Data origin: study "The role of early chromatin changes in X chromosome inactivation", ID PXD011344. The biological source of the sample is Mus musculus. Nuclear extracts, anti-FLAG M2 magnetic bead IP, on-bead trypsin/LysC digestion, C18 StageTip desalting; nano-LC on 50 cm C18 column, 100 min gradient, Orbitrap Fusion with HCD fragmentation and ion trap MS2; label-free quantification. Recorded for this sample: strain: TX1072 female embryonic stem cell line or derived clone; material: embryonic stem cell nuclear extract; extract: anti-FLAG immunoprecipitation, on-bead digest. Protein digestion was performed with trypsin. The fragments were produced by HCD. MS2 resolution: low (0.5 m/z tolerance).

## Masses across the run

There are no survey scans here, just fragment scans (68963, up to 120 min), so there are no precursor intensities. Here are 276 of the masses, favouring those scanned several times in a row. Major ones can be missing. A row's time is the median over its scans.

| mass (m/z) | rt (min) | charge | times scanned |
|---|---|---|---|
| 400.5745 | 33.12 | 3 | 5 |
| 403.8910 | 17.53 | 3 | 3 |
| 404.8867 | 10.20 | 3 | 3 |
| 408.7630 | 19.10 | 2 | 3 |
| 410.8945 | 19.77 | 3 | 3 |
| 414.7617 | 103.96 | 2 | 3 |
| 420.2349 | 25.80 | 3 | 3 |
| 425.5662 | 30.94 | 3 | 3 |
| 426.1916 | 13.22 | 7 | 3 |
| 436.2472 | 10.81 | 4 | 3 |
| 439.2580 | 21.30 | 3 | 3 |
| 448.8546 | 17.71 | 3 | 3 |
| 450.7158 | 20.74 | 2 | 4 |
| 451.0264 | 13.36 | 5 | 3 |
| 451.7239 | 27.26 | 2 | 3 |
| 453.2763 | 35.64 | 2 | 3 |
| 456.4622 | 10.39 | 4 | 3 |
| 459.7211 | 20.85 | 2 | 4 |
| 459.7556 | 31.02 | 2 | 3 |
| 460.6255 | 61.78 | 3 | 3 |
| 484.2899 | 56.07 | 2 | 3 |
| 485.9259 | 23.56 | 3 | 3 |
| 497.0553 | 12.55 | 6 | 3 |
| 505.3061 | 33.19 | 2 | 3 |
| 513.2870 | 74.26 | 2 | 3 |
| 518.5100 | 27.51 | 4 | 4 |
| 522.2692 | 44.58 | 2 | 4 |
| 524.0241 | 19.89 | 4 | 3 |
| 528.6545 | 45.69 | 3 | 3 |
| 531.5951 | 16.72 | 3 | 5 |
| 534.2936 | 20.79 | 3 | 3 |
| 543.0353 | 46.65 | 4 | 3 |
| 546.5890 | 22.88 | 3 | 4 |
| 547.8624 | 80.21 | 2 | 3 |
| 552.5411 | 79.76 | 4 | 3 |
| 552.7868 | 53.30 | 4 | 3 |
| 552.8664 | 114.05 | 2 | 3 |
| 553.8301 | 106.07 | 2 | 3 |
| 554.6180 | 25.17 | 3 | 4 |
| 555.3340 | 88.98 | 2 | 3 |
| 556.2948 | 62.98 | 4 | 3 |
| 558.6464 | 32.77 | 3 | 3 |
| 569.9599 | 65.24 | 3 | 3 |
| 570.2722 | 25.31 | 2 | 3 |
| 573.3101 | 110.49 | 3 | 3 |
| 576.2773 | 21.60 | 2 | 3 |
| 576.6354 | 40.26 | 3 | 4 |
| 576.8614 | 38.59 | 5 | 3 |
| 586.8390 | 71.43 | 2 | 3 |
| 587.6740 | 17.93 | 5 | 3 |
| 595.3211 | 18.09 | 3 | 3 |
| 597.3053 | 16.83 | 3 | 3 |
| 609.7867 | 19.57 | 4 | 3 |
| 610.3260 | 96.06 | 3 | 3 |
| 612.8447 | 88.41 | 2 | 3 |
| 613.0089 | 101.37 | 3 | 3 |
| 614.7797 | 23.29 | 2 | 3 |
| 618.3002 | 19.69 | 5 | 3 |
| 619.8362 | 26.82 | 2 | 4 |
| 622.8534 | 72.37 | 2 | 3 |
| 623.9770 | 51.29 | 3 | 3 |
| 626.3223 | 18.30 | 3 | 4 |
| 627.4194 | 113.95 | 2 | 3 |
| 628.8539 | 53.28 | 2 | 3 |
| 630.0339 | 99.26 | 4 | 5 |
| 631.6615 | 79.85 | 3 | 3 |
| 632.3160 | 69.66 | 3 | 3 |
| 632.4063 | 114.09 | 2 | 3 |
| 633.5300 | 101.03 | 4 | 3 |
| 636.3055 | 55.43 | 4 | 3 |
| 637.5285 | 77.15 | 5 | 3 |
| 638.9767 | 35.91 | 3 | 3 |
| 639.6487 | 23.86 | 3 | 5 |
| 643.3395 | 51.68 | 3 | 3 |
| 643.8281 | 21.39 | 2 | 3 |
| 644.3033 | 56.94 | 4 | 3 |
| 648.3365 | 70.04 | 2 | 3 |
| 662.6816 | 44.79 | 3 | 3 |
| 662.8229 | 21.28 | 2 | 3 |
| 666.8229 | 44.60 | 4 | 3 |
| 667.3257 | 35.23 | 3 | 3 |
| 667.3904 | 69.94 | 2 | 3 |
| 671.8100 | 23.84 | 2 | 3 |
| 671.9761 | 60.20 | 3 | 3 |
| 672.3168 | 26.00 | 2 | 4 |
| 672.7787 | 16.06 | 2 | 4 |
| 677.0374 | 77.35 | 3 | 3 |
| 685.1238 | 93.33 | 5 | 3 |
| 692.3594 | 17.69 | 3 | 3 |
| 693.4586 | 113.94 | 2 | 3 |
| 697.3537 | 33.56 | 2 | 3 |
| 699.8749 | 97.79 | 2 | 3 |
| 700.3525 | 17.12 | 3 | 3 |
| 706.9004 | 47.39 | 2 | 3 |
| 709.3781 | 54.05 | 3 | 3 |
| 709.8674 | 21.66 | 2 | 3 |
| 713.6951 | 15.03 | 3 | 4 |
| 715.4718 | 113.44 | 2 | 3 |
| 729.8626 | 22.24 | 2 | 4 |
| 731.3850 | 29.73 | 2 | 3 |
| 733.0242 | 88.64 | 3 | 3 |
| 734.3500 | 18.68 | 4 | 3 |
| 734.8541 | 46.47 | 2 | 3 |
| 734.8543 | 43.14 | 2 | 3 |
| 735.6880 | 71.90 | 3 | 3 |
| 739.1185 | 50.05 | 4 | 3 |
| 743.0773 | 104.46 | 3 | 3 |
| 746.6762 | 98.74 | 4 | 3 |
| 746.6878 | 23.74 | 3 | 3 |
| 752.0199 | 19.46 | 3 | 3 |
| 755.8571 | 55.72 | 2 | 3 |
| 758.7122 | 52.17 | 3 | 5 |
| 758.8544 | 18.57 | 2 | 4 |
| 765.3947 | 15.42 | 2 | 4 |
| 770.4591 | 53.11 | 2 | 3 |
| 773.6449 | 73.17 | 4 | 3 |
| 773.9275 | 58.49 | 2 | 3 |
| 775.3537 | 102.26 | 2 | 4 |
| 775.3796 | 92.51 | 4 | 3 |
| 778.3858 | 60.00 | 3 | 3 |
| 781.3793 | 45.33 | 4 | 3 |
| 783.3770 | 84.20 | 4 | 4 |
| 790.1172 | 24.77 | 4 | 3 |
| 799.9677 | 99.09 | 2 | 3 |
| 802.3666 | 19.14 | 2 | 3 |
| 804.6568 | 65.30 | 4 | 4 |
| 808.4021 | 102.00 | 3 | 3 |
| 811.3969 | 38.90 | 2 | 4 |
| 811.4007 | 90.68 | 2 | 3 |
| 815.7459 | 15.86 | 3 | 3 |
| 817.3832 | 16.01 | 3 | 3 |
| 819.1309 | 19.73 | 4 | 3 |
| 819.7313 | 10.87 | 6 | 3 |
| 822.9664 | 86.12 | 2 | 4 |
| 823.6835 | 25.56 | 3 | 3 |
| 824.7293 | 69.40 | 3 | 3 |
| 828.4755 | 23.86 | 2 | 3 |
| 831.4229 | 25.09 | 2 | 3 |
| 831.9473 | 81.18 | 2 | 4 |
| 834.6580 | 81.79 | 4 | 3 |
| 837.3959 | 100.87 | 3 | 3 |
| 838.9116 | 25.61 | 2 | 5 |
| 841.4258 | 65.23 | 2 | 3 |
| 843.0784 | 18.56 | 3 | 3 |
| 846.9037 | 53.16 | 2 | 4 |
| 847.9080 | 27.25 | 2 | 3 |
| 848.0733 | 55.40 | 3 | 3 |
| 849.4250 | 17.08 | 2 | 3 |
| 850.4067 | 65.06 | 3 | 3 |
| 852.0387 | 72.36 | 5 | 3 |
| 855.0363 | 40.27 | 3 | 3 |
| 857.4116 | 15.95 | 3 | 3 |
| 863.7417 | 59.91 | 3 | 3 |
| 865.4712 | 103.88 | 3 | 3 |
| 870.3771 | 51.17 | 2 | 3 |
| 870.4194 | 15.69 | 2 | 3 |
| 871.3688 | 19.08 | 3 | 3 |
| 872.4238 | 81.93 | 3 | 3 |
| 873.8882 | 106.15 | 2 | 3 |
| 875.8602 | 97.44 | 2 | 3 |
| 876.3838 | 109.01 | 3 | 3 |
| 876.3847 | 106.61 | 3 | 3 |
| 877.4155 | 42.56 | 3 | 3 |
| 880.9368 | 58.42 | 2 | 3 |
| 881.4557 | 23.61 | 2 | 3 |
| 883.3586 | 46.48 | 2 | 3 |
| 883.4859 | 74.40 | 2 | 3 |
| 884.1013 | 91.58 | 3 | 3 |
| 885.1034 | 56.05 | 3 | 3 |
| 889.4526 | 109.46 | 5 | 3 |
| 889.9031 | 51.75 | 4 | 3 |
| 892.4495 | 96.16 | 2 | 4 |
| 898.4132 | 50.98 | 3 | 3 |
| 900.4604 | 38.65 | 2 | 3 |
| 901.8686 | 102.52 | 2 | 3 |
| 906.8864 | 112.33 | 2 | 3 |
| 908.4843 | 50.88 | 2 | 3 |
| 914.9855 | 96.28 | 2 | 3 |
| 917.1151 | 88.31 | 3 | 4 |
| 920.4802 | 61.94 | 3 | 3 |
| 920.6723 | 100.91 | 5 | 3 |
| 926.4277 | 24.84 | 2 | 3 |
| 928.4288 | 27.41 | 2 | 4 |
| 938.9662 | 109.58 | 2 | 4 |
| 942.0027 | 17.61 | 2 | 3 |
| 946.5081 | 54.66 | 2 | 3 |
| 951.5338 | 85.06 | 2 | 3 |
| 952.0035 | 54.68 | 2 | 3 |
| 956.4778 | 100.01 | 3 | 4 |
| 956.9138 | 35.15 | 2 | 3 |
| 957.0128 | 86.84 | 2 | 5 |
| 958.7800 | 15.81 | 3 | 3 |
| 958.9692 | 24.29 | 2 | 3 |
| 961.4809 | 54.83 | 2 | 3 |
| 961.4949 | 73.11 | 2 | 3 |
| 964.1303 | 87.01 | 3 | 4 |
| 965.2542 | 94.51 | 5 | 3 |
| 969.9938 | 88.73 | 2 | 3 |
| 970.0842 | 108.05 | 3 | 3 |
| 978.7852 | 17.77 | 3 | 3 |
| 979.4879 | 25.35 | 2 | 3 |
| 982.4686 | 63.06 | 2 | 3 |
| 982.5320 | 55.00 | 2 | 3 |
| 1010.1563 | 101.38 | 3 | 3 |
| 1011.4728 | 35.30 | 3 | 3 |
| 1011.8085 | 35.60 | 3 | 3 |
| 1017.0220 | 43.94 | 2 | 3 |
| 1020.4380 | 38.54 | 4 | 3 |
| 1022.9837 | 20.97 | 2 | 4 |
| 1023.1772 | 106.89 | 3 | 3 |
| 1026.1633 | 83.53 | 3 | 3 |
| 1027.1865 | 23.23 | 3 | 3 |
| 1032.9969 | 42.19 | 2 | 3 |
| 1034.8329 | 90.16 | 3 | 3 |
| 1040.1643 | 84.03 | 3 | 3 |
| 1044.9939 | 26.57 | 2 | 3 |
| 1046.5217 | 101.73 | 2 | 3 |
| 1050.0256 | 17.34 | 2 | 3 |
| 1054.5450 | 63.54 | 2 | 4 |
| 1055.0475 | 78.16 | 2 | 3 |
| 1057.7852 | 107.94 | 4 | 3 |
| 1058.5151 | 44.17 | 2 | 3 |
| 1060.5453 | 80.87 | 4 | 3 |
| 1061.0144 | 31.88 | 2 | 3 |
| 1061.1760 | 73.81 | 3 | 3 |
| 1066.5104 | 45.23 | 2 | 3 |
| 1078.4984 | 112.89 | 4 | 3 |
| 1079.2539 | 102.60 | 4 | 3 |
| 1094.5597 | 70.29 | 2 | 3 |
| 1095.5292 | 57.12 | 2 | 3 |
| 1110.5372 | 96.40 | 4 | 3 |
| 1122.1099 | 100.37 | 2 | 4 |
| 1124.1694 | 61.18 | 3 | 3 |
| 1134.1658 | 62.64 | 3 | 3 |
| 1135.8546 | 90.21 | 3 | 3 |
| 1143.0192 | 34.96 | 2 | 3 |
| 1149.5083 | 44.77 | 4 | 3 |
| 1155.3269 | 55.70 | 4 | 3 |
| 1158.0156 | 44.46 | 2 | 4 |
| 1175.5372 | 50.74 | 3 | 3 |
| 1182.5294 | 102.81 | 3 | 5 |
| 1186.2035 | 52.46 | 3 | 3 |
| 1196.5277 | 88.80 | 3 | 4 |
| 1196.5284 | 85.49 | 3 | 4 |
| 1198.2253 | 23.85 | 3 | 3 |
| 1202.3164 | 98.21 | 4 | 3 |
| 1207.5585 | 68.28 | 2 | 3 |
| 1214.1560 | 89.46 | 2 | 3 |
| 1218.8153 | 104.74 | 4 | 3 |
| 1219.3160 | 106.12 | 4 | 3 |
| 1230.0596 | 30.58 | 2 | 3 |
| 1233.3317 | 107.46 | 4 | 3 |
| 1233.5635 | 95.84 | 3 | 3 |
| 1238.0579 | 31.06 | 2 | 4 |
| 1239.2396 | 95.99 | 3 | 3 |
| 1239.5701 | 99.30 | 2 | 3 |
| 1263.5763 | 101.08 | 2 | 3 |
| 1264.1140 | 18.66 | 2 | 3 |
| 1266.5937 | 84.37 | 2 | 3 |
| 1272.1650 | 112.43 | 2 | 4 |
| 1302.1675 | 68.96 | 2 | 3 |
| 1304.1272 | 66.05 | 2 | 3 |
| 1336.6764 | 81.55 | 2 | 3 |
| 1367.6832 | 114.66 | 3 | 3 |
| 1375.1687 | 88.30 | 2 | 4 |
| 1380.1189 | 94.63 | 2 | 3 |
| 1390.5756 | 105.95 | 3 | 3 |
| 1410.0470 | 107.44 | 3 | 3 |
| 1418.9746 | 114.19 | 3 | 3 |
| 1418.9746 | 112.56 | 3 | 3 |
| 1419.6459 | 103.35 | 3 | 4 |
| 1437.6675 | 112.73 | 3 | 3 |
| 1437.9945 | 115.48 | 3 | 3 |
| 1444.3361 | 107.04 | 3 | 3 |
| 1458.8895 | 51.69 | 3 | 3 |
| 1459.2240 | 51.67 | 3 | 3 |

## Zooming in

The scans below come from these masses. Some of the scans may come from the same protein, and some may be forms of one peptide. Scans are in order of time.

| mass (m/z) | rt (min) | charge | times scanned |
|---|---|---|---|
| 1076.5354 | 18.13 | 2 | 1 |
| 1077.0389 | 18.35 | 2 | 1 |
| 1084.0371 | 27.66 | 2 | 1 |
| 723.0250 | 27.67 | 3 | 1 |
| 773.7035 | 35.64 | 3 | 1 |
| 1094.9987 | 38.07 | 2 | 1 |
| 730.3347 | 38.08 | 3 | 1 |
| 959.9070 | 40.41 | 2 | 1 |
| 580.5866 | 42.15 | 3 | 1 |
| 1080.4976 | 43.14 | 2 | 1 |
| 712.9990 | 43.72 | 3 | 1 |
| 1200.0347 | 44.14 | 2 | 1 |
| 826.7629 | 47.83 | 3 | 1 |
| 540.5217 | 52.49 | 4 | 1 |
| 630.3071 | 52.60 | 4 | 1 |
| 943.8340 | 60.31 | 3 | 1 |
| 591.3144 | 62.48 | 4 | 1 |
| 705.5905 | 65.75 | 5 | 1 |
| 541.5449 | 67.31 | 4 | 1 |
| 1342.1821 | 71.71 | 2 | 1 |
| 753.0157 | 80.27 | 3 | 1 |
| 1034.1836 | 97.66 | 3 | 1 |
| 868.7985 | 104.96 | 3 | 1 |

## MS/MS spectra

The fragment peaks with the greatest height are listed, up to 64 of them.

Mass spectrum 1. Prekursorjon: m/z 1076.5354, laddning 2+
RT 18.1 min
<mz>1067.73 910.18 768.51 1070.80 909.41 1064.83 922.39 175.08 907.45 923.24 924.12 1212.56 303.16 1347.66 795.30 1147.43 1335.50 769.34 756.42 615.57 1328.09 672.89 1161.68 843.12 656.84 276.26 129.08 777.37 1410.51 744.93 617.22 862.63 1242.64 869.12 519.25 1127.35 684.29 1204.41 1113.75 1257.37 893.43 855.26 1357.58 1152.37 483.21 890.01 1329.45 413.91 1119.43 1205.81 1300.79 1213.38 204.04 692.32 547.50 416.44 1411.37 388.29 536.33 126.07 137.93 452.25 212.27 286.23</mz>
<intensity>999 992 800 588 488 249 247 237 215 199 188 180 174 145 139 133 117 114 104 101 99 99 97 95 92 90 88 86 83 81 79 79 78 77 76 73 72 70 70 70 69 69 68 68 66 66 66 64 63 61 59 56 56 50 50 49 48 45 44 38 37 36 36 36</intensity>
Putative peptide: LSTLSDQVNQRDFESEKR, 90%
Annotation: 1067.73 precursor-H2O^2+ | 910.18 y(7) | 768.51 y(12)^2+ | 175.08 y(1) | 303.16 y(2) | 795.30 y(6) | 777.37 y(6)-H2O | 617.22 b(6) | 1242.64 b(11) | 519.25 y(4) | 893.43 y(7)-NH3 | 1357.58 b(12) | 286.23 y(2)-NH3

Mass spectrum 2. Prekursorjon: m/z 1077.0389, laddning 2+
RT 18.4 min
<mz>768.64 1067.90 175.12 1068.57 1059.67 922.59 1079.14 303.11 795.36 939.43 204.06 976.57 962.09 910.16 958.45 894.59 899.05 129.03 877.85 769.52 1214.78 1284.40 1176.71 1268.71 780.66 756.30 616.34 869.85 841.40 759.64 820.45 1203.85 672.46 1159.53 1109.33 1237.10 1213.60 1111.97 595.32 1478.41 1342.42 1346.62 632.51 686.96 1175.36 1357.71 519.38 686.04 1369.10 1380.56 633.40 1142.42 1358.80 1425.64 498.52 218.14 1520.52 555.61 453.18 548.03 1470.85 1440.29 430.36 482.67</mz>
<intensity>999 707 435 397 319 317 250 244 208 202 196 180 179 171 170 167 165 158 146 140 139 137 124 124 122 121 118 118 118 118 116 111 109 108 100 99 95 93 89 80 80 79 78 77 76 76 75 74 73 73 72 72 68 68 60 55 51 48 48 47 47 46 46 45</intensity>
Putative peptide: LSTLSDQVNQRDFESEKR via the M+1 peak, 99%
Annotation: 768.64 y(12)^2+ | 1067.90 precursor-H2O^2+ | 175.12 y(1) | 303.11 y(2) | 795.36 y(6) | 976.57 y(16)^2+ | 958.45 b(9) | 869.85 y(14)^2+ | 1357.71 b(12) | 519.38 y(4) | 1358.80 b(12) isotope

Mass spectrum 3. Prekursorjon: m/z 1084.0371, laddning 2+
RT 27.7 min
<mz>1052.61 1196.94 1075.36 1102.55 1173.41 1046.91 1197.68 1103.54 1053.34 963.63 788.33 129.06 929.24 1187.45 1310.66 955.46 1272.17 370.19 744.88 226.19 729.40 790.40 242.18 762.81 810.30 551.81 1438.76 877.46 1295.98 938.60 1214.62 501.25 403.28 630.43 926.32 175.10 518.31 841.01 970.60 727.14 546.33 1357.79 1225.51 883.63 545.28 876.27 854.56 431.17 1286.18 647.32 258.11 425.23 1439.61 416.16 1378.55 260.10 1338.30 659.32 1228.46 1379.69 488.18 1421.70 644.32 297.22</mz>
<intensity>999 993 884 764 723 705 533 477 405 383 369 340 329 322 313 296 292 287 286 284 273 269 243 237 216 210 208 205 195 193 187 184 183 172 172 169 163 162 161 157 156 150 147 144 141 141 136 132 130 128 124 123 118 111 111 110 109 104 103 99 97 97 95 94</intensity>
Putative peptide: LKQMEVQLEEEYEDKQK, 99%
Annotation: 1075.36 precursor-H2O^2+ | 1197.68 y(9) | 963.63 y(15)^2+ | 129.06 y(1)-H2O | 1310.66 y(10) | 370.19 b(3) | 729.40 b(6) | 242.18 b(2) | 810.30 y(6) | 1438.76 y(11) | 501.25 b(4) | 403.28 y(3) | 630.43 b(5) | 518.31 y(4) | 970.60 b(8) | 1357.79 b(11) | 647.32 y(5) | 258.11 y(2)-NH3 | 1439.61 y(11) isotope

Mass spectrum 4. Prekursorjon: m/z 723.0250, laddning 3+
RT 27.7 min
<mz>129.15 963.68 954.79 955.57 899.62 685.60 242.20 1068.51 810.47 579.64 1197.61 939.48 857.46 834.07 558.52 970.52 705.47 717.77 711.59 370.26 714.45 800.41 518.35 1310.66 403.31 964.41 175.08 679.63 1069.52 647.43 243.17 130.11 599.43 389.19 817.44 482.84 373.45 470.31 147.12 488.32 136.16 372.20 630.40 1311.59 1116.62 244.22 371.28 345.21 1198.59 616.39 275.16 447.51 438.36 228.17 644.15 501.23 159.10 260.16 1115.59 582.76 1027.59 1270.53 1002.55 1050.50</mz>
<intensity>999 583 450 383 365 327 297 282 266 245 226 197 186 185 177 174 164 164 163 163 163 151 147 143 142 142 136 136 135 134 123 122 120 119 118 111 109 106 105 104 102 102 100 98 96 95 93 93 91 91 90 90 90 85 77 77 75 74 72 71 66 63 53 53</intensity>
The same neutral mass as scan 3, in a different charge state and at about the same time. Shared peaks include scan 3's b(8), y(3), y(4), y(5), y(6), y(9), y(10) and y(15)^2+.
Putative peptide: LKQMEVQLEEEYEDKQK, 99%
Annotation: 129.15 y(1)-H2O | 963.68 y(15)^2+ | 899.62 y(14)^2+ | 685.60 y(16)^3+ | 242.20 b(2) | 1068.51 y(8) | 810.47 y(6) | 1197.61 y(9) | 939.48 y(7) | 857.46 b(7) | 834.07 y(13)^2+ | 970.52 b(8) | 370.26 b(3) | 518.35 y(4) | 1310.66 y(10) | 403.31 y(3) | 1069.52 y(8) isotope | 647.43 y(5) | 599.43 y(9)^2+ | 470.31 y(7)^2+ | 147.12 y(1) | 136.16 Imm-Y | 630.40 b(5) | 1311.59 y(10) isotope | 1198.59 y(9) isotope | 275.16 y(2) | 1027.59 y(16)^2+ | 1050.50 y(8)-H2O

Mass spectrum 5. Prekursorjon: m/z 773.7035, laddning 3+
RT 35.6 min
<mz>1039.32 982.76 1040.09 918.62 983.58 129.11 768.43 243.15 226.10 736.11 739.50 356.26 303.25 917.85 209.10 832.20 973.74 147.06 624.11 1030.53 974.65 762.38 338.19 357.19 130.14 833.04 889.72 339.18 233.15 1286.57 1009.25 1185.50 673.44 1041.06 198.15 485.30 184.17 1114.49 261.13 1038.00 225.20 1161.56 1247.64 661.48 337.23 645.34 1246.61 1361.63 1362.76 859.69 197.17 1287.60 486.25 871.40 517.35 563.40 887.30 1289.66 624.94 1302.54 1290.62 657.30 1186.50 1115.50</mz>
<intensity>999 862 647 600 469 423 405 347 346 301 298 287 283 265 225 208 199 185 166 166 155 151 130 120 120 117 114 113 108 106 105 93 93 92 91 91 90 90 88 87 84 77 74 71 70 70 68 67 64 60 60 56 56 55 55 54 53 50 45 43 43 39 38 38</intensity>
Putative peptide: NKLEGDSDVDSELEDRVDGVK, 99%
Annotation: 1039.32 y(19)^2+ | 982.76 y(18)^2+ | 129.11 y(1)-H2O | 243.15 b(2) | 226.10 b(2)-NH3 | 736.11 y(20)^3+ | 356.26 b(3) | 303.25 y(3) | 917.85 y(17)^2+ | 832.20 y(15)^2+ | 147.06 y(1) | 624.11 y(11)^2+ | 1030.53 y(9) | 338.19 b(3)-H2O | 889.72 y(16)^2+ | 1009.25 b(18)^2+ | 673.44 y(6) | 485.30 b(4) | 225.20 b(2)-H2O | 337.23 y(6)^2+ | 645.34 b(12)^2+ | 1246.61 y(11) | 1361.63 y(12) | 1362.76 y(12) isotope | 517.35 y(5) | 1289.66 b(12) | 1290.62 b(12) isotope | 657.30 b(6)

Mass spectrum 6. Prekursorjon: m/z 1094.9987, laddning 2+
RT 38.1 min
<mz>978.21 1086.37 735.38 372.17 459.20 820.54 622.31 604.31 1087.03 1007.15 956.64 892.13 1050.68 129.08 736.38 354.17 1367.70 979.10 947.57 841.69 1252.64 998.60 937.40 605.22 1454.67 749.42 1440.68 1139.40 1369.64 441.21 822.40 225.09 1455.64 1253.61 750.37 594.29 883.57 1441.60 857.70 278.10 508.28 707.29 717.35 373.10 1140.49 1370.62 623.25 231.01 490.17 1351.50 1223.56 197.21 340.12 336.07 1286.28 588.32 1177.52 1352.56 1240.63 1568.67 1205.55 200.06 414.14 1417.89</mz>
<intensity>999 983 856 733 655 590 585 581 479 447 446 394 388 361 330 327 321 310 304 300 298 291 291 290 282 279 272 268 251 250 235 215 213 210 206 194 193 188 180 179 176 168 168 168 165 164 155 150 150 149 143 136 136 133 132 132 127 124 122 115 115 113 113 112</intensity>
Putative peptide: FSHSYLSDSDTEAKLTETSA, 99%
Annotation: 978.21 y(18)^2+ | 1086.37 precursor-H2O^2+ | 735.38 b(6) | 372.17 b(3) | 459.20 b(4) | 820.54 y(8) | 622.31 b(5) | 604.31 b(5)-H2O | 1007.15 b(18)^2+ | 956.64 b(17)^2+ | 892.13 b(16)^2+ | 1050.68 y(10) | 736.38 b(6) isotope | 354.17 b(3)-H2O | 1367.70 y(13) | 841.69 b(15)^2+ | 1252.64 y(12) | 937.40 b(8) | 605.22 b(5)-H2O isotope | 1454.67 y(14) | 749.42 y(7) | 1440.68 b(13) | 1139.40 b(10) | 1369.64 b(12) | 441.21 b(4)-H2O | 822.40 b(7) | 1455.64 y(14) isotope | 1253.61 y(12) isotope | 594.29 a(5) | 1441.60 b(13) isotope | 278.10 y(3) | 508.28 y(5) | 707.29 a(6) | 717.35 b(6)-H2O | 373.10 b(3) isotope | 1140.49 b(10) isotope | 1370.62 b(12) isotope | 623.25 b(5) isotope | 490.17 y(5)-H2O | 1351.50 b(12)-H2O | 1352.56 b(12)-H2O isotope | 1240.63 b(11) | 1568.67 b(14)

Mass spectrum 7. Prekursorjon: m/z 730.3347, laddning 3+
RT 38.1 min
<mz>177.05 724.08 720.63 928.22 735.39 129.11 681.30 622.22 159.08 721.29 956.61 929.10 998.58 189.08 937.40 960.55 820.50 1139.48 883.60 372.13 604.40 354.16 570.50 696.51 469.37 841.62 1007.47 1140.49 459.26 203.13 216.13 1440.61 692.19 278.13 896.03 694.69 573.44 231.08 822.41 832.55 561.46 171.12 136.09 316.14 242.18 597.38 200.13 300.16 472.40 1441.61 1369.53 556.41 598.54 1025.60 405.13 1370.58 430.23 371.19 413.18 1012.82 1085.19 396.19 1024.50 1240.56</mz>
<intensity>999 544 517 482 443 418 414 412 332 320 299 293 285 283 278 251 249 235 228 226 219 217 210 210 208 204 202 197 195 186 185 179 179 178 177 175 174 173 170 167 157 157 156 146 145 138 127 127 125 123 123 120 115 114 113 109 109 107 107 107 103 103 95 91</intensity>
Same neutral mass as scan 6, in a different charge state and at about the same time. Shared peaks include scan 6's b(10), b(11), b(12), b(13), b(15)^2+, b(17)^2+, y(3) and y(8).
Putative peptide: FSHSYLSDSDTEAKLTETSA, 99%
Annotation: 177.05 y(2) | 720.63 b(13)^2+ | 735.39 b(6) | 681.30 y(19)^3+ | 622.22 b(5) | 159.08 y(2)-H2O | 956.61 b(17)^2+ | 937.40 b(8) | 820.50 y(8) | 1139.48 b(10) | 372.13 b(3) | 354.16 b(3)-H2O | 570.50 b(10)^2+ | 469.37 b(8)^2+ | 841.62 b(15)^2+ | 1140.49 b(10) isotope | 459.26 b(4) | 1440.61 b(13) | 278.13 y(3) | 822.41 b(7) | 832.55 b(15)-H2O^2+ | 561.46 b(10)-H2O^2+ or b(15)^3+ | 136.09 Imm-Y | 1441.61 b(13) isotope | 1369.53 b(12) | 1370.58 b(12) isotope | 1024.50 b(9) | 1240.56 b(11)

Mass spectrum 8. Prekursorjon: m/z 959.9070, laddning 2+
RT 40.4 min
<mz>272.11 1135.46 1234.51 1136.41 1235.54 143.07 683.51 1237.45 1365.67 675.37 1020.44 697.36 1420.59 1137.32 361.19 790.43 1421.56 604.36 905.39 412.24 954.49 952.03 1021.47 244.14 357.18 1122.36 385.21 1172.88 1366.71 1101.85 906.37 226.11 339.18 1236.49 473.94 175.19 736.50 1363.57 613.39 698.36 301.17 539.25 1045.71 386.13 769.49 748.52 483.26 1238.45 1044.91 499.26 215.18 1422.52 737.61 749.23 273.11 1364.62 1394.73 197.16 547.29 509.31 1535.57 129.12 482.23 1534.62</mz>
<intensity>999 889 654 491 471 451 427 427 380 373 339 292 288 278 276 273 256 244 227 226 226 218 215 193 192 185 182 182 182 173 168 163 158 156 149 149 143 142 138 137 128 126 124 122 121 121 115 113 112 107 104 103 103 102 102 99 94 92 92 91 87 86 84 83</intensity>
Putative peptide: AAEINGEVDDDDAGGEWR, 99%
Annotation: 272.11 b(3) | 1135.46 y(10) | 1234.51 y(11) | 1136.41 y(10) isotope | 1235.54 y(11) isotope | 143.07 b(2) | 675.37 y(6) | 1020.44 y(9) | 1420.59 y(13) | 361.19 y(2) | 790.43 y(7) | 1421.56 y(13) isotope | 604.36 y(5) | 905.39 y(8) | 1021.47 y(9) isotope | 244.14 a(3) | 357.18 a(4) | 385.21 b(4) | 906.37 y(8) isotope | 175.19 y(1) | 1363.57 y(12) | 539.25 b(6)-NH3 | 499.26 b(5) | 1364.62 y(12) isotope | 547.29 y(4) | 1535.57 y(14) isotope | 482.23 b(5)-NH3 | 1534.62 y(14)

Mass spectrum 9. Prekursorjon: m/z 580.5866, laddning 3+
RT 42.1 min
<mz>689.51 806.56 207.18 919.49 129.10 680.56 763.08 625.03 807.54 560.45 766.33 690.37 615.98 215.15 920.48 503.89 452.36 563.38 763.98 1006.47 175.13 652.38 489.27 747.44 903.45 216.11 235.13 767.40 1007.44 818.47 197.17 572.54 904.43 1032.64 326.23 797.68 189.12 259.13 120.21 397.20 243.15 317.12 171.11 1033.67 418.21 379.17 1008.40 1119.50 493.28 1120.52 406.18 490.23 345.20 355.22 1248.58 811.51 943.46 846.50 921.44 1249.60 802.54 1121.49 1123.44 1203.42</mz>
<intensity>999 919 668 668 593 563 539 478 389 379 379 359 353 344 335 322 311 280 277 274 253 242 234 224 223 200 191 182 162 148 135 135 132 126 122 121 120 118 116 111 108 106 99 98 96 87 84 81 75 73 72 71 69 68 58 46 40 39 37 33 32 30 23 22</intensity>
Putative peptide: GASFEELCHNYAQDR, 99%
Annotation: 689.51 y(11)^2+ | 806.56 y(13)^2+ | 129.10 b(2) | 763.08 y(12)^2+ | 625.03 y(10)^2+ | 560.45 y(9)^2+ | 766.33 y(6) | 615.98 y(10)-H2O^2+ | 503.89 y(8)^2+ | 452.36 y(7)^2+ | 1006.47 y(8) | 175.13 y(1) | 652.38 y(5) | 489.27 y(4) | 903.45 y(7) | 767.40 y(6) isotope | 1007.44 y(8) isotope | 904.43 y(7) isotope | 120.21 Imm-F | 418.21 y(3) | 1119.50 y(9) | 490.23 y(4) isotope | 345.20 b(4)-H2O | 1248.58 y(10) | 1249.60 y(10) isotope

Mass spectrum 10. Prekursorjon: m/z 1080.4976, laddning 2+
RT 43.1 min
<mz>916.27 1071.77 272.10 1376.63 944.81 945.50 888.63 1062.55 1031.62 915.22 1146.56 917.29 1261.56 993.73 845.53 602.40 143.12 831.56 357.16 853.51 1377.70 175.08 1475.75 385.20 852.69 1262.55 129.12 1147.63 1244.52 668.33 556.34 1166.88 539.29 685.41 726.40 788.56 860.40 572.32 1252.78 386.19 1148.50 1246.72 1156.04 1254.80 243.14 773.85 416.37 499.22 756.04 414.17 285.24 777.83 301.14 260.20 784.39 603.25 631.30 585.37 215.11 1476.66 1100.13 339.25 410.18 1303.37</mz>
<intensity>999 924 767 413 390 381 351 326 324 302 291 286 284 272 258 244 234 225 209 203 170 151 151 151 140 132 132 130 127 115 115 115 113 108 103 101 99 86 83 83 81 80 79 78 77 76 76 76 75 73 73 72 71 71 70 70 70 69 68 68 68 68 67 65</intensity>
Compared with scan 8, the neutral mass is about 241.18 Da heavier. Shared peaks include scan 8's b(2), b(3), b(4) and b(5). Shifted by that mass: that scan's y(1) to 416.37 (y(3) here), y(2) to 602.40 (y(4) here), y(4) to 788.56 (y(6) here), y(5) to 845.53 (y(7) here), y(7) to 1031.62 (y(9) here).
Putative peptide: AAEINGEVDDDDAGGEWRLK, 99%
Annotation: 1071.77 precursor-H2O^2+ | 272.10 b(3) | 1376.63 y(12) | 944.81 y(17)^2+ | 888.63 y(16)^2+ | 1031.62 y(9) | 1146.56 y(10) | 1261.56 y(11) | 845.53 y(7) | 602.40 y(4) | 143.12 b(2) | 831.56 y(15)^2+ | 357.16 a(4) | 1377.70 y(12) isotope | 1475.75 y(13) | 385.20 b(4) | 1262.55 y(11) isotope | 129.12 y(1)-H2O | 1147.63 y(10) isotope | 1244.52 b(12) | 668.33 b(7)-NH3 | 556.34 b(6) | 539.29 b(6)-NH3 | 685.41 b(7) | 788.56 y(6) | 243.14 y(2)-NH3 | 416.37 y(3) | 499.22 b(5) | 260.20 y(2) | 784.39 b(8) | 603.25 y(4) isotope | 631.30 y(11)^2+ | 585.37 y(4)-NH3 | 1476.66 y(13) isotope

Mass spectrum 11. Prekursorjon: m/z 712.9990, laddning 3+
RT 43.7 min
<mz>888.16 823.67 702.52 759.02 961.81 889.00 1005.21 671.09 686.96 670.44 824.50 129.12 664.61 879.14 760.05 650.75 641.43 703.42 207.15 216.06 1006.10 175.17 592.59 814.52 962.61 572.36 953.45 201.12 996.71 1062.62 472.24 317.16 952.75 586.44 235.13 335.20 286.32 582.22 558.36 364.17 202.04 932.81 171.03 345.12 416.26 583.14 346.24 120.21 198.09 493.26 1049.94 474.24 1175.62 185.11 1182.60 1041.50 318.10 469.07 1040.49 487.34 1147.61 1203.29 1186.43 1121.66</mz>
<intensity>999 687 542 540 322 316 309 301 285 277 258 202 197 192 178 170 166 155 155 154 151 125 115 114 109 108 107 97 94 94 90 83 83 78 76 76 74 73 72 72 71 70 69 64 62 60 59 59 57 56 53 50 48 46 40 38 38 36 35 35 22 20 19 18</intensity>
Relative to scan 9, the neutral mass is about 397.24 Da heavier. Shared peaks include scan 9's b(2) and y(1). Moved by the same mass, divided by the ion's charge: that scan's y(7)^2+ to 650.75 (y(10)^2+ here), y(8)^2+ to 702.52 (y(11)^2+ here), y(9)^2+ to 759.02 (y(12)^2+ here), y(10)^2+ to 823.67 (y(13)^2+ here), y(11)^2+ to 888.16 (y(14)^2+ here).
Putative peptide: GASFEELCHNYAQDRLQR, 99%
Annotation: 888.16 y(14)^2+ | 823.67 y(13)^2+ | 702.52 y(11)^2+ | 759.02 y(12)^2+ | 961.81 y(15)^2+ | 1005.21 y(16)^2+ | 670.44 y(5)-NH3 or y(16)^3+ | 129.12 b(2) | 879.14 y(14)-H2O^2+ | 650.75 y(10)^2+ | 641.43 y(15)^3+ | 216.06 b(3) | 175.17 y(1) | 592.59 y(14)^3+ | 814.52 y(13)-H2O^2+ | 572.36 y(4) | 582.22 y(9)^2+ | 345.12 b(4)-H2O | 416.26 y(3) | 120.21 Imm-F | 198.09 b(3)-H2O | 474.24 b(5)-H2O | 1040.49 y(17)^2+

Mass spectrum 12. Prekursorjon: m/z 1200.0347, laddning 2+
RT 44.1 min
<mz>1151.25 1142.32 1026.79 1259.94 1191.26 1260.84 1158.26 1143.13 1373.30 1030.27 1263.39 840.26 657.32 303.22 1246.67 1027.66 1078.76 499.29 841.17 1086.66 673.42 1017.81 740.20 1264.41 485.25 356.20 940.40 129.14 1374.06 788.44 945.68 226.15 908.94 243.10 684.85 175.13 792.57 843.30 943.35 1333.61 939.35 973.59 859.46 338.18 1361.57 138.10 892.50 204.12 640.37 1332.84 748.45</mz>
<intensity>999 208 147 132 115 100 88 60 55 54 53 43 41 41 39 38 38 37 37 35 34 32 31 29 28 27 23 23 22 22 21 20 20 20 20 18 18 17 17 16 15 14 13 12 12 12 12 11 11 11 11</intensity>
Against scan 5, this peptide measures about 79.97 Da heavier. The peaks in common include that scan's b(3), b(4), b(6), y(3), y(6) and y(11).
Putative peptide: NKLEGDS(+79.97)DVDSELEDRVDGVK, 95%
Annotation: 1151.25 precursor-H3PO4^2+ | 1191.26 precursor-H2O^2+ | 1030.27 y(19)-H3PO4^2+ | 657.32 b(6) | 303.22 y(3) | 1246.67 y(11) | 499.29 y(5)-H2O | 673.42 y(6) | 485.25 b(4) | 356.20 b(3) | 940.40 b(9)-H3PO4 | 129.14 y(1)-H2O | 788.44 y(7) | 226.15 b(2)-NH3 | 939.35 b(8) | 338.18 b(3)-H2O

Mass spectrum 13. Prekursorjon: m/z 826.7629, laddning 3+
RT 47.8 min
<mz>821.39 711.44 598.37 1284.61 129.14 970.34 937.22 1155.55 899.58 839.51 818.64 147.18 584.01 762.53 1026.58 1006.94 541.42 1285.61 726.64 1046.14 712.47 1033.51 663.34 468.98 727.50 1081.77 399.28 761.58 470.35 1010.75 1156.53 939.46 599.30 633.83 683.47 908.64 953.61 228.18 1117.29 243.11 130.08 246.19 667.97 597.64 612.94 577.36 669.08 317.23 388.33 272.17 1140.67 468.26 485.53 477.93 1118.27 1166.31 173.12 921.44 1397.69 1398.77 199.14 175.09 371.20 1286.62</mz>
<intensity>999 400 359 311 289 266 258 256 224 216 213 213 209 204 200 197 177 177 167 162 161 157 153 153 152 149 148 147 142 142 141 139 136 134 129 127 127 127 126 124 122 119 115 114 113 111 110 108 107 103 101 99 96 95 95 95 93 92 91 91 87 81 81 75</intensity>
Putative peptide: REIAQLKNQLEESEFTCAAAVK, 99%
Annotation: 711.44 b(6) | 598.37 b(5) | 1284.61 y(12) | 129.14 a(1) or y(1)-H2O | 1155.55 y(11) | 899.58 b(15)-H2O^2+ | 839.51 b(7) | 147.18 y(1) | 1026.58 y(10) | 541.42 b(9)^2+ | 1285.61 y(12) isotope | 1046.14 b(18)^2+ | 712.47 b(6) isotope | 663.34 y(7) | 1081.77 b(19)^2+ or b(9) | 399.28 b(3) | 761.58 b(13)-H2O^2+ | 470.35 b(4) | 1010.75 b(17)^2+ | 1156.53 y(11) isotope | 939.46 y(9) | 599.30 b(5) isotope | 683.47 a(6) | 908.64 b(15)^2+ | 953.61 b(8) | 228.18 y(2)-H2O | 1117.29 b(20)^2+ | 246.19 y(2) | 317.23 y(3) | 388.33 y(4) | 921.44 y(9)-H2O | 1397.69 y(13) | 1398.77 y(13) isotope | 371.20 a(3) or y(4)-NH3

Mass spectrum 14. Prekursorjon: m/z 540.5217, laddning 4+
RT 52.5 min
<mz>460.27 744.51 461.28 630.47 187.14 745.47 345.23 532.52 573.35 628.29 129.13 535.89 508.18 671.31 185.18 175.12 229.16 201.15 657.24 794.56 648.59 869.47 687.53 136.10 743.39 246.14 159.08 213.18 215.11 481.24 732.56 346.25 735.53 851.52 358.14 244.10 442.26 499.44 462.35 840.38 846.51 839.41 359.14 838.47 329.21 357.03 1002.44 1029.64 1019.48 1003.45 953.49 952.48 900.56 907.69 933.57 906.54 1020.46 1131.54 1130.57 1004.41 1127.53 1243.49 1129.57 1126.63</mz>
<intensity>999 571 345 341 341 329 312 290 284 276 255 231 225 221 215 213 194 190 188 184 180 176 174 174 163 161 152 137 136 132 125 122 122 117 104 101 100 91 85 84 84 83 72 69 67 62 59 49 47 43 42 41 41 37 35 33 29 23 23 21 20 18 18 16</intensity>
Putative peptide: DVEHYVGSDKEIDVIDVAR, 99%
Annotation: 460.27 y(4) | 744.51 b(13)^2+ | 461.28 y(4) isotope | 630.47 b(11)^2+ | 187.14 a(2) | 345.23 y(3) | 573.35 y(5) | 671.31 y(12)-H2O^2+ | 175.12 y(1) | 229.16 y(2)-NH3 | 869.47 b(8)-H2O | 136.10 Imm-Y | 743.39 b(6) | 246.14 y(2) | 215.11 b(2) | 481.24 b(4) | 735.53 b(13)-H2O^2+ | 442.26 y(4)-H2O | 840.38 y(15)^2+ | 1002.44 b(9) | 1029.64 y(9) | 1003.45 b(9) isotope | 900.56 y(8) | 1130.57 b(10)

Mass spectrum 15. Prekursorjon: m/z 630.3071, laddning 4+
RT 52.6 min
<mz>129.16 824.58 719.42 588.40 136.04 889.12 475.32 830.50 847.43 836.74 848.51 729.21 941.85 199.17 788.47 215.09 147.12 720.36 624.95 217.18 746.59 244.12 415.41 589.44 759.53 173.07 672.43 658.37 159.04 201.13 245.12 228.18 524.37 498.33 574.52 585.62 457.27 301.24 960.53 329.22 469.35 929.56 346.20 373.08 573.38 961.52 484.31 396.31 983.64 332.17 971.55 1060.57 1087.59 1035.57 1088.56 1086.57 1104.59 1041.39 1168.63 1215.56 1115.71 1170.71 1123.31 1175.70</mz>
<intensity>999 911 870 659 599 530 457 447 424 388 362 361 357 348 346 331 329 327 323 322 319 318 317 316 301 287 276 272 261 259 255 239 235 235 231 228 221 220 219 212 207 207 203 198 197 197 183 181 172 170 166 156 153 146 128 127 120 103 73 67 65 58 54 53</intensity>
Putative peptide: VKDQEEELDEQAGSIQMLEQAK, 99%
Annotation: 129.16 y(1)-H2O | 719.42 y(6) | 588.40 y(5) | 475.32 y(4) | 847.43 y(7) | 836.74 b(15)^2+ | 147.12 y(1) | 720.36 y(6) isotope | 589.44 y(5) isotope | 672.43 b(11)^2+ | 201.13 y(2)-NH3 | 228.18 b(2) | 524.37 y(9)^2+ | 457.27 y(4)-H2O | 960.53 y(8) | 329.22 y(3)-NH3 | 346.20 y(3) | 971.55 b(8) | 1086.57 b(9) or y(10)-H2O | 1104.59 y(10) | 1215.56 b(10) | 1175.70 y(11)

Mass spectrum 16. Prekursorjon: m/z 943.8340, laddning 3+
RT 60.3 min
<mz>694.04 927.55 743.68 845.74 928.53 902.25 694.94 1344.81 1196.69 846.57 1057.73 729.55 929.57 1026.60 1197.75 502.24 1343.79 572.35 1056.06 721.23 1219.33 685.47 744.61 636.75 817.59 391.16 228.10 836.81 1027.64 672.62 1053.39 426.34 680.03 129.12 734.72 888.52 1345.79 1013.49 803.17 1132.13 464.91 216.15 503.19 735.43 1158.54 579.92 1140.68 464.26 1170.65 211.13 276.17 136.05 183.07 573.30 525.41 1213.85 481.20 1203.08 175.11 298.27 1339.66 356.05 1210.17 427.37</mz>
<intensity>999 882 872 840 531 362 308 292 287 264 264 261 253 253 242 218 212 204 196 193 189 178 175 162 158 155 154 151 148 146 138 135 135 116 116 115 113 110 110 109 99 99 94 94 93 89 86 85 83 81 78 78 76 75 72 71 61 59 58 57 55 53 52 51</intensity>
Putative peptide: TELHLNHLAENN(+0.98)VFGIVPLSKPEEK, 60%; TELHLNHLAENNVFGIVPLSKPEEK via the M+1 peak, 10%; TELHLNHLAEN(+0.98)NVFGIVPLSKPEEK, 5%
Annotation under the best match: 694.04 b(12)^2+ | 927.55 y(8) | 743.68 b(13)^2+ | 845.74 b(15)^2+ | 928.53 y(8) isotope | 902.25 b(16)^2+ | 1196.69 y(11) | 1026.60 y(9) | 1197.75 y(11) isotope | 502.24 y(4) | 1343.79 y(12) | 685.47 b(12)-H2O^2+ | 636.75 b(11)^2+ | 817.59 b(14)^2+ | 836.81 y(15)^2+ or b(15)-H2O^2+ | 1027.64 y(9) isotope | 672.62 y(12)^2+ | 129.12 y(1)-H2O | 503.19 y(4) isotope | 1158.54 b(10) | 579.92 b(10)^2+ | 1140.68 b(10)-H2O | 464.26 y(8)^2+ or b(4)-NH3 | 276.17 y(2) | 481.20 b(4)

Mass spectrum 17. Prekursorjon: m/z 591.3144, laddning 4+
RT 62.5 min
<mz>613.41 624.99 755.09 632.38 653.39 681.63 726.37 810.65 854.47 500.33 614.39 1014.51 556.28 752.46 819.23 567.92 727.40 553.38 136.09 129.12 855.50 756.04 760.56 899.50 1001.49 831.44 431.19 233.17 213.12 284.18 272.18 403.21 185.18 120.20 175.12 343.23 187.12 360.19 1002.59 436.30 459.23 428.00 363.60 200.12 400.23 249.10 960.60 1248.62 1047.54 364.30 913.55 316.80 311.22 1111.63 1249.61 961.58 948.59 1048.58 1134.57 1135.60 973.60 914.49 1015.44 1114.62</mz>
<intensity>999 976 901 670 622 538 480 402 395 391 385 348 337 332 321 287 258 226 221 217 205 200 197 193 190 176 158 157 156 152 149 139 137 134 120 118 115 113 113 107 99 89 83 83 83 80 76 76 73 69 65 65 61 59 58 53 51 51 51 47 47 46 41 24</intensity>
Putative peptide: RVEDLLQFINSSEAKPVSSSR, 99%
Annotation: 613.41 b(5) | 624.99 y(12)^2+ | 755.09 y(14)^2+ | 632.38 y(6) | 681.63 y(13)^2+ | 726.37 b(6) | 854.47 b(7) | 500.33 b(4) | 614.39 b(5) isotope | 819.23 y(15)^2+ | 567.92 y(11)^2+ | 727.40 b(6) isotope | 129.12 a(1) | 855.50 b(7) isotope | 760.56 y(7) | 1001.49 b(8) | 831.44 y(8) | 120.20 Imm-F | 175.12 y(1) | 1002.59 b(8) isotope | 436.30 y(4) | 428.00 b(7)^2+ | 363.60 b(6)^2+ | 960.60 y(9) | 1248.62 y(12) | 1047.54 y(10) | 316.80 y(6)^2+ | 1249.61 y(12) isotope | 961.58 y(9) isotope | 1048.58 y(10) isotope | 1134.57 y(11) | 973.60 a(8) | 1114.62 b(9)

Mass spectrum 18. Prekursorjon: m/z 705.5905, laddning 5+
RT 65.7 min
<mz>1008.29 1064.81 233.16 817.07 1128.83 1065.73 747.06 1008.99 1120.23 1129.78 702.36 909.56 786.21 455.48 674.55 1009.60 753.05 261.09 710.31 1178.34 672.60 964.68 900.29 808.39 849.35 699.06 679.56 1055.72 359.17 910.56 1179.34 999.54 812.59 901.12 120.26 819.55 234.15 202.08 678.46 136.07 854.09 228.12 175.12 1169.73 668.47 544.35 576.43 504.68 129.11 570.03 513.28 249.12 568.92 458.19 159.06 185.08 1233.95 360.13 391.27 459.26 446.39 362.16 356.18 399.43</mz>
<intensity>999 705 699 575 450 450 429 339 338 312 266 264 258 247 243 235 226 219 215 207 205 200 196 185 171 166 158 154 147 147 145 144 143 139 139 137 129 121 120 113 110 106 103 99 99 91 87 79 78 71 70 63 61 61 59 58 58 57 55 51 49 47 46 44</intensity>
Putative peptide: LFTTVRPLIQVQLSEEQIRNKDEEIQQLR, 90%
Annotation: 1008.29 y(16)^2+ | 1064.81 y(17)^2+ | 233.16 a(2) | 1128.83 y(18)^2+ | 702.36 precursor-H2O^5+ | 786.21 y(6) or y(19)^3+ | 753.05 y(18)^3+ | 261.09 b(2) | 710.31 y(17)^3+ | 1178.34 y(19)^2+ | 672.60 y(16)^3+ | 964.68 y(15)^2+ | 900.29 y(14)^2+ | 699.06 b(12)^2+ | 1055.72 y(17)-H2O^2+ | 120.26 Imm-F | 175.12 y(1) | 1169.73 b(10) | 544.35 y(4) | 458.19 y(7)^2+ | 362.16 b(3)

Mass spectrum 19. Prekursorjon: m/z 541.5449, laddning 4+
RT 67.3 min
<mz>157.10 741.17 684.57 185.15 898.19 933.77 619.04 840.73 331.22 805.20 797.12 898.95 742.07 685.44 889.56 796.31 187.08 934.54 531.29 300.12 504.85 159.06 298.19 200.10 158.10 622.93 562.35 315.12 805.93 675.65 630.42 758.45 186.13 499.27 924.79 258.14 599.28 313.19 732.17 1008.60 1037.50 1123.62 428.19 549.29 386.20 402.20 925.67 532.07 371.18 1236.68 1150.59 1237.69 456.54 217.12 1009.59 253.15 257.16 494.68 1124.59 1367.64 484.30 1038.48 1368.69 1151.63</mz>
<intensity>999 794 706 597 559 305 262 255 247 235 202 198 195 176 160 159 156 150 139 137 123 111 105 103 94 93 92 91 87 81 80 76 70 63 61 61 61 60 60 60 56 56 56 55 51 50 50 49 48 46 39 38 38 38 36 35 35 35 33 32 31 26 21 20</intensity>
Putative peptide: ALLADAQIMLDHLKNNAPSK, 99%
Annotation: 157.10 a(2) | 741.17 y(13)^2+ | 684.57 y(12)^2+ | 185.15 b(2) | 898.19 y(16)^2+ | 933.77 y(17)^2+ | 619.04 y(11)^2+ | 840.73 y(15)^2+ | 331.22 y(3) | 805.20 y(14)^2+ | 796.31 b(8) or y(14)-H2O^2+ | 531.29 y(14)-H2O^3+ or y(14)-NH3^3+ | 504.85 y(9)^2+ | 298.19 b(3) | 622.93 y(17)^3+ | 562.35 y(10)^2+ | 675.65 y(12)-H2O^2+ or y(12)-NH3^2+ | 630.42 y(6) | 758.45 y(7) | 499.27 y(5)-NH3 | 313.19 y(3)-H2O | 1008.60 y(9) | 1123.62 y(10) | 402.20 y(4) | 1236.68 y(11) | 1237.69 y(11) isotope | 217.12 y(2)-NH3 | 1009.59 y(9) isotope | 1124.59 y(10) isotope | 1367.64 y(12) | 484.30 b(5) | 1368.69 y(12) isotope

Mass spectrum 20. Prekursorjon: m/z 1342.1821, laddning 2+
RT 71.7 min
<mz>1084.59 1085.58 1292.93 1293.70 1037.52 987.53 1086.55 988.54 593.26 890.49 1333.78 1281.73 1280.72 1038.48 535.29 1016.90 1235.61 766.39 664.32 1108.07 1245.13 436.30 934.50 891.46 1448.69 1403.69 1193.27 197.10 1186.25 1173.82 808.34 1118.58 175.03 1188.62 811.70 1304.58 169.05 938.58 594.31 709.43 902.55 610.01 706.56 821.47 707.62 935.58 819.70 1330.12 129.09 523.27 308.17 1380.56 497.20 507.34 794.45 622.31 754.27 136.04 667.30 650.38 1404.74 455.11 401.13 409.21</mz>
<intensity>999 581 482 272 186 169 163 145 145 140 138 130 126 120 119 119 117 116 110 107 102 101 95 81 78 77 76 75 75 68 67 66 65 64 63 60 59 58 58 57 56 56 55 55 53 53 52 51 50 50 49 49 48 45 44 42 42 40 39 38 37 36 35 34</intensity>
Putative peptide: VPPLQSSGPACPTPAPVPPPEAPSSFR, 99%
Annotation: 1084.59 y(10) | 1085.58 y(10) isotope | 1292.93 y(26)^2+ | 1037.52 b(11) | 987.53 y(9) | 593.26 y(5) | 890.49 y(8) | 1280.72 y(12) | 1038.48 b(11) isotope | 535.29 b(5) | 1235.61 b(13) | 766.39 b(8) | 664.32 y(6) | 934.50 b(10) | 891.46 y(8) isotope | 1448.69 y(14) | 1403.69 b(15) | 197.10 b(2) | 175.03 y(1) | 1304.58 a(14) | 169.05 a(2) | 709.43 b(7) | 935.58 b(10) isotope | 507.34 a(5) | 622.31 b(6) | 1404.74 b(15) isotope | 409.21 y(3)

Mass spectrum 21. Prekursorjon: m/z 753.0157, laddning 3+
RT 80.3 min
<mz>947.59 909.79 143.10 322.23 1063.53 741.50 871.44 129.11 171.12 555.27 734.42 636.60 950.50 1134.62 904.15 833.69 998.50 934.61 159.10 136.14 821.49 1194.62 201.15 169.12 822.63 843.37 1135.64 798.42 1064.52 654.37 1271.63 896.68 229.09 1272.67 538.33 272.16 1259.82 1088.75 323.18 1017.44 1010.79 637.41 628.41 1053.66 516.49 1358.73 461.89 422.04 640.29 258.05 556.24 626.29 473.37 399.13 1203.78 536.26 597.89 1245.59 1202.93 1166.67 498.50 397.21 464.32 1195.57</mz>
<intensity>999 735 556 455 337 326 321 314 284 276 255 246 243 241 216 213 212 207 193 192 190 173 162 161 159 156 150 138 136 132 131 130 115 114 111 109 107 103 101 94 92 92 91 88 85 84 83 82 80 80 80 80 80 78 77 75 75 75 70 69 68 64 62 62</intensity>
Putative peptide: MHFVHC(+47.98)FLPVAEGWPGEPR, 80%
Annotation: 1063.53 b(8) or y(18)^2+ | 741.50 y(6) | 871.44 y(15)^2+ | 555.27 y(5) | 950.50 b(7) | 998.50 y(9) | 159.10 Imm-W | 1194.62 y(11) | 201.15 y(3)^2+ | 798.42 y(7) | 654.37 y(12)^2+ | 538.33 y(5)-NH3 | 272.16 y(2) | 556.24 y(5) isotope | 597.89 y(11)^2+ | 464.32 y(8)^2+ | 1195.57 y(11) isotope

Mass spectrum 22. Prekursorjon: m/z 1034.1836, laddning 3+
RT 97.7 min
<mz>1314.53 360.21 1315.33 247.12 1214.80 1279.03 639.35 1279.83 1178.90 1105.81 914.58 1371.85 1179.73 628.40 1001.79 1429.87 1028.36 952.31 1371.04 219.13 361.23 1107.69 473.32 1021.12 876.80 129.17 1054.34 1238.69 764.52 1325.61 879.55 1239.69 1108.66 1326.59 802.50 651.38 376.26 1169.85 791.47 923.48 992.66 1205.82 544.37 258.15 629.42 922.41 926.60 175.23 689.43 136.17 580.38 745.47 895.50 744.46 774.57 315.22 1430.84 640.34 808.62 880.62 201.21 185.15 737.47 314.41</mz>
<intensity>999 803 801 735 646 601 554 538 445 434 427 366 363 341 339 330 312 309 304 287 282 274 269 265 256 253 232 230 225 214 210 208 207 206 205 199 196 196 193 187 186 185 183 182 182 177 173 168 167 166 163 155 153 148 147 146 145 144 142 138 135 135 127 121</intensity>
Putative peptide: DMLLAEAFSLKQ(+0.98)QMEEKDLDIAGFTQK, 55%; DMLLAEAFSLKQQMEEKDLDIAGFTQK via the M+1 peak, 15%; DMLLAEAFSLKQQ(+0.98)MEEKDLDIAGFTQK, 15%
Annotation under the best match: 1314.53 y(23)^2+ | 360.21 b(3) | 247.12 b(2) | 1214.80 y(21)^2+ | 1279.03 y(22)^2+ | 1178.90 y(20)^2+ | 1105.81 y(19)^2+ | 914.58 y(24)^3+ | 628.40 y(16)^3+ | 1028.36 precursor-H2O^3+ | 952.31 y(25)^3+ | 1371.04 y(24)^2+ | 219.13 a(2) | 361.23 b(3) isotope | 1107.69 y(10) | 473.32 b(4) | 876.80 y(15)^2+ or y(23)^3+ | 129.17 y(1)-H2O | 764.52 y(7) | 879.55 y(8) | 1108.66 y(10) isotope | 651.38 y(6) | 376.26 y(3) | 992.66 y(9) | 1205.82 y(21)-H2O^2+ | 544.37 b(5) | 258.15 y(2)-NH3 | 580.38 y(5) | 744.46 b(7) | 880.62 y(8) isotope | 737.47 y(19)^3+

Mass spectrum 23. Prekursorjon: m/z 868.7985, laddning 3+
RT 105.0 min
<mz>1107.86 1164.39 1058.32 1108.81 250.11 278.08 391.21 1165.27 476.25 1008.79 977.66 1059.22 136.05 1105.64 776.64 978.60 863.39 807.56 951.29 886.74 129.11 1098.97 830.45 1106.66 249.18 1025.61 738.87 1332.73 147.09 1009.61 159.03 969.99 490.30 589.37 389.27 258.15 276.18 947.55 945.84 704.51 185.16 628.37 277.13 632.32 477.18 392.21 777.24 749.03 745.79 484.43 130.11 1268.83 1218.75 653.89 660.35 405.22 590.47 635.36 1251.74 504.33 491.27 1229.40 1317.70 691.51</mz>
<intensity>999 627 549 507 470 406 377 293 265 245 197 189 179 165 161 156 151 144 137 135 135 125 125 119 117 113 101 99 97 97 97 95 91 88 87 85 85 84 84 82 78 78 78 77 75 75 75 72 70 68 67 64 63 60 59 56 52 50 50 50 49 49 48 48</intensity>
Putative peptide: NYIVVDEKRAVEELLESLDLEK, 99%
Annotation: 1107.86 y(19)^2+ | 1164.39 y(20)^2+ | 1058.32 y(18)^2+ | 250.11 a(2) | 278.08 b(2) | 391.21 b(3) | 1008.79 y(17)^2+ | 136.05 Imm-Y | 776.64 y(20)^3+ | 951.29 y(16)^2+ or b(16)^2+ | 886.74 y(15)^2+ or b(15)^2+ | 129.11 y(1)-H2O | 738.87 y(19)^3+ | 147.09 y(1) | 490.30 b(4) | 589.37 b(5) | 389.27 y(3) | 258.15 y(2)-H2O | 276.18 y(2) | 704.51 y(6) or b(6) | 392.21 b(3) isotope | 777.24 b(20)^3+ | 635.36 b(11)-H2O^2+ | 504.33 y(4) | 1317.70 y(11)

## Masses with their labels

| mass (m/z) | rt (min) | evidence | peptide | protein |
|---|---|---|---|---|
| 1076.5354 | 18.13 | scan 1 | LSTLSDQVNQRDFESEKR | Myo18a |
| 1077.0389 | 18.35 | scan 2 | LSTLSDQVNQRDFESEKR via the M+1 peak | Myo18a |
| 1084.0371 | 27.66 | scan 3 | LKQMEVQLEEEYEDKQK | Myo18a |
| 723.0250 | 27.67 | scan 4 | LKQMEVQLEEEYEDKQK | Myo18a |
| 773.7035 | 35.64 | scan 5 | NKLEGDSDVDSELEDRVDGVK | Myo18a |
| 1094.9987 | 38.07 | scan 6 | FSHSYLSDSDTEAKLTETSA | Myo18a |
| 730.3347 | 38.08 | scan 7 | FSHSYLSDSDTEAKLTETSA | Myo18a |
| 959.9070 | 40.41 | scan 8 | AAEINGEVDDDDAGGEWR | Myo18a |
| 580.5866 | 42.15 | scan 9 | GASFEELCHNYAQDR | Myo18a |
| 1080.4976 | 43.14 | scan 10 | AAEINGEVDDDDAGGEWRLK | Myo18a |
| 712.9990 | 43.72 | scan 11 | GASFEELCHNYAQDRLQR | Myo18a |
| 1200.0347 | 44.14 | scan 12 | NKLEGDS(+79.97)DVDSELEDRVDGVK | Myo18a |
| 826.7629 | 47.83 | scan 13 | REIAQLKNQLEESEFTCAAAVK | Myo18a |
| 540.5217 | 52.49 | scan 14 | DVEHYVGSDKEIDVIDVAR | Phf8 |
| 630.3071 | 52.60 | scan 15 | VKDQEEELDEQAGSIQMLEQAK | Myo18a |
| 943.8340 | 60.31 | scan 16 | TELHLNHLAENN(+0.98)VFGIVPLSKPEEK (uncertain) | Myo18a, if the peptide is right |
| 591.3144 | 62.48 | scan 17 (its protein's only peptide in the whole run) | RVEDLLQFINSSEAKPVSSSR | Fam193a (rests on one peptide) |
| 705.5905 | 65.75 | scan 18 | LFTTVRPLIQVQLSEEQIRNKDEEIQQLR | Myo18a |
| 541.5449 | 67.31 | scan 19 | ALLADAQIMLDHLKNNAPSK | Myo18a |
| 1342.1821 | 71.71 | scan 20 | VPPLQSSGPACPTPAPVPPPEAPSSFR | Pelp1 |
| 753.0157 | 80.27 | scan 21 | MHFVHC(+47.98)FLPVAEGWPGEPR (uncertain) | Myo18a, if the peptide is right |
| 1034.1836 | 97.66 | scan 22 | DMLLAEAFSLKQ(+0.98)QMEEKDLDIAGFTQK (modification uncertain) | Myo18a |
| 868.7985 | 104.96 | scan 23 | NYIVVDEKRAVEELLESLDLEK | Myo18a |

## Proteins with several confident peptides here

- Scans 1, 2, 3, 4, 5, 6, 7, 8, 9, 10, 11, 12, 13, 15, 18, 19, 22 and 23: 14 peptides of Unconventional myosin-XVIIIa (Myo18a, Q9JMH9). These scans cover residues 802-819, 1135-1156, 1235-1263, 1351-1370, 1485-1511, 1547-1568, 1604-1620, 1632-1649, 1659-1700, 1960-1980 and 2031-2050 of its 2050 residues. Scans 16 and 21 may belong here too.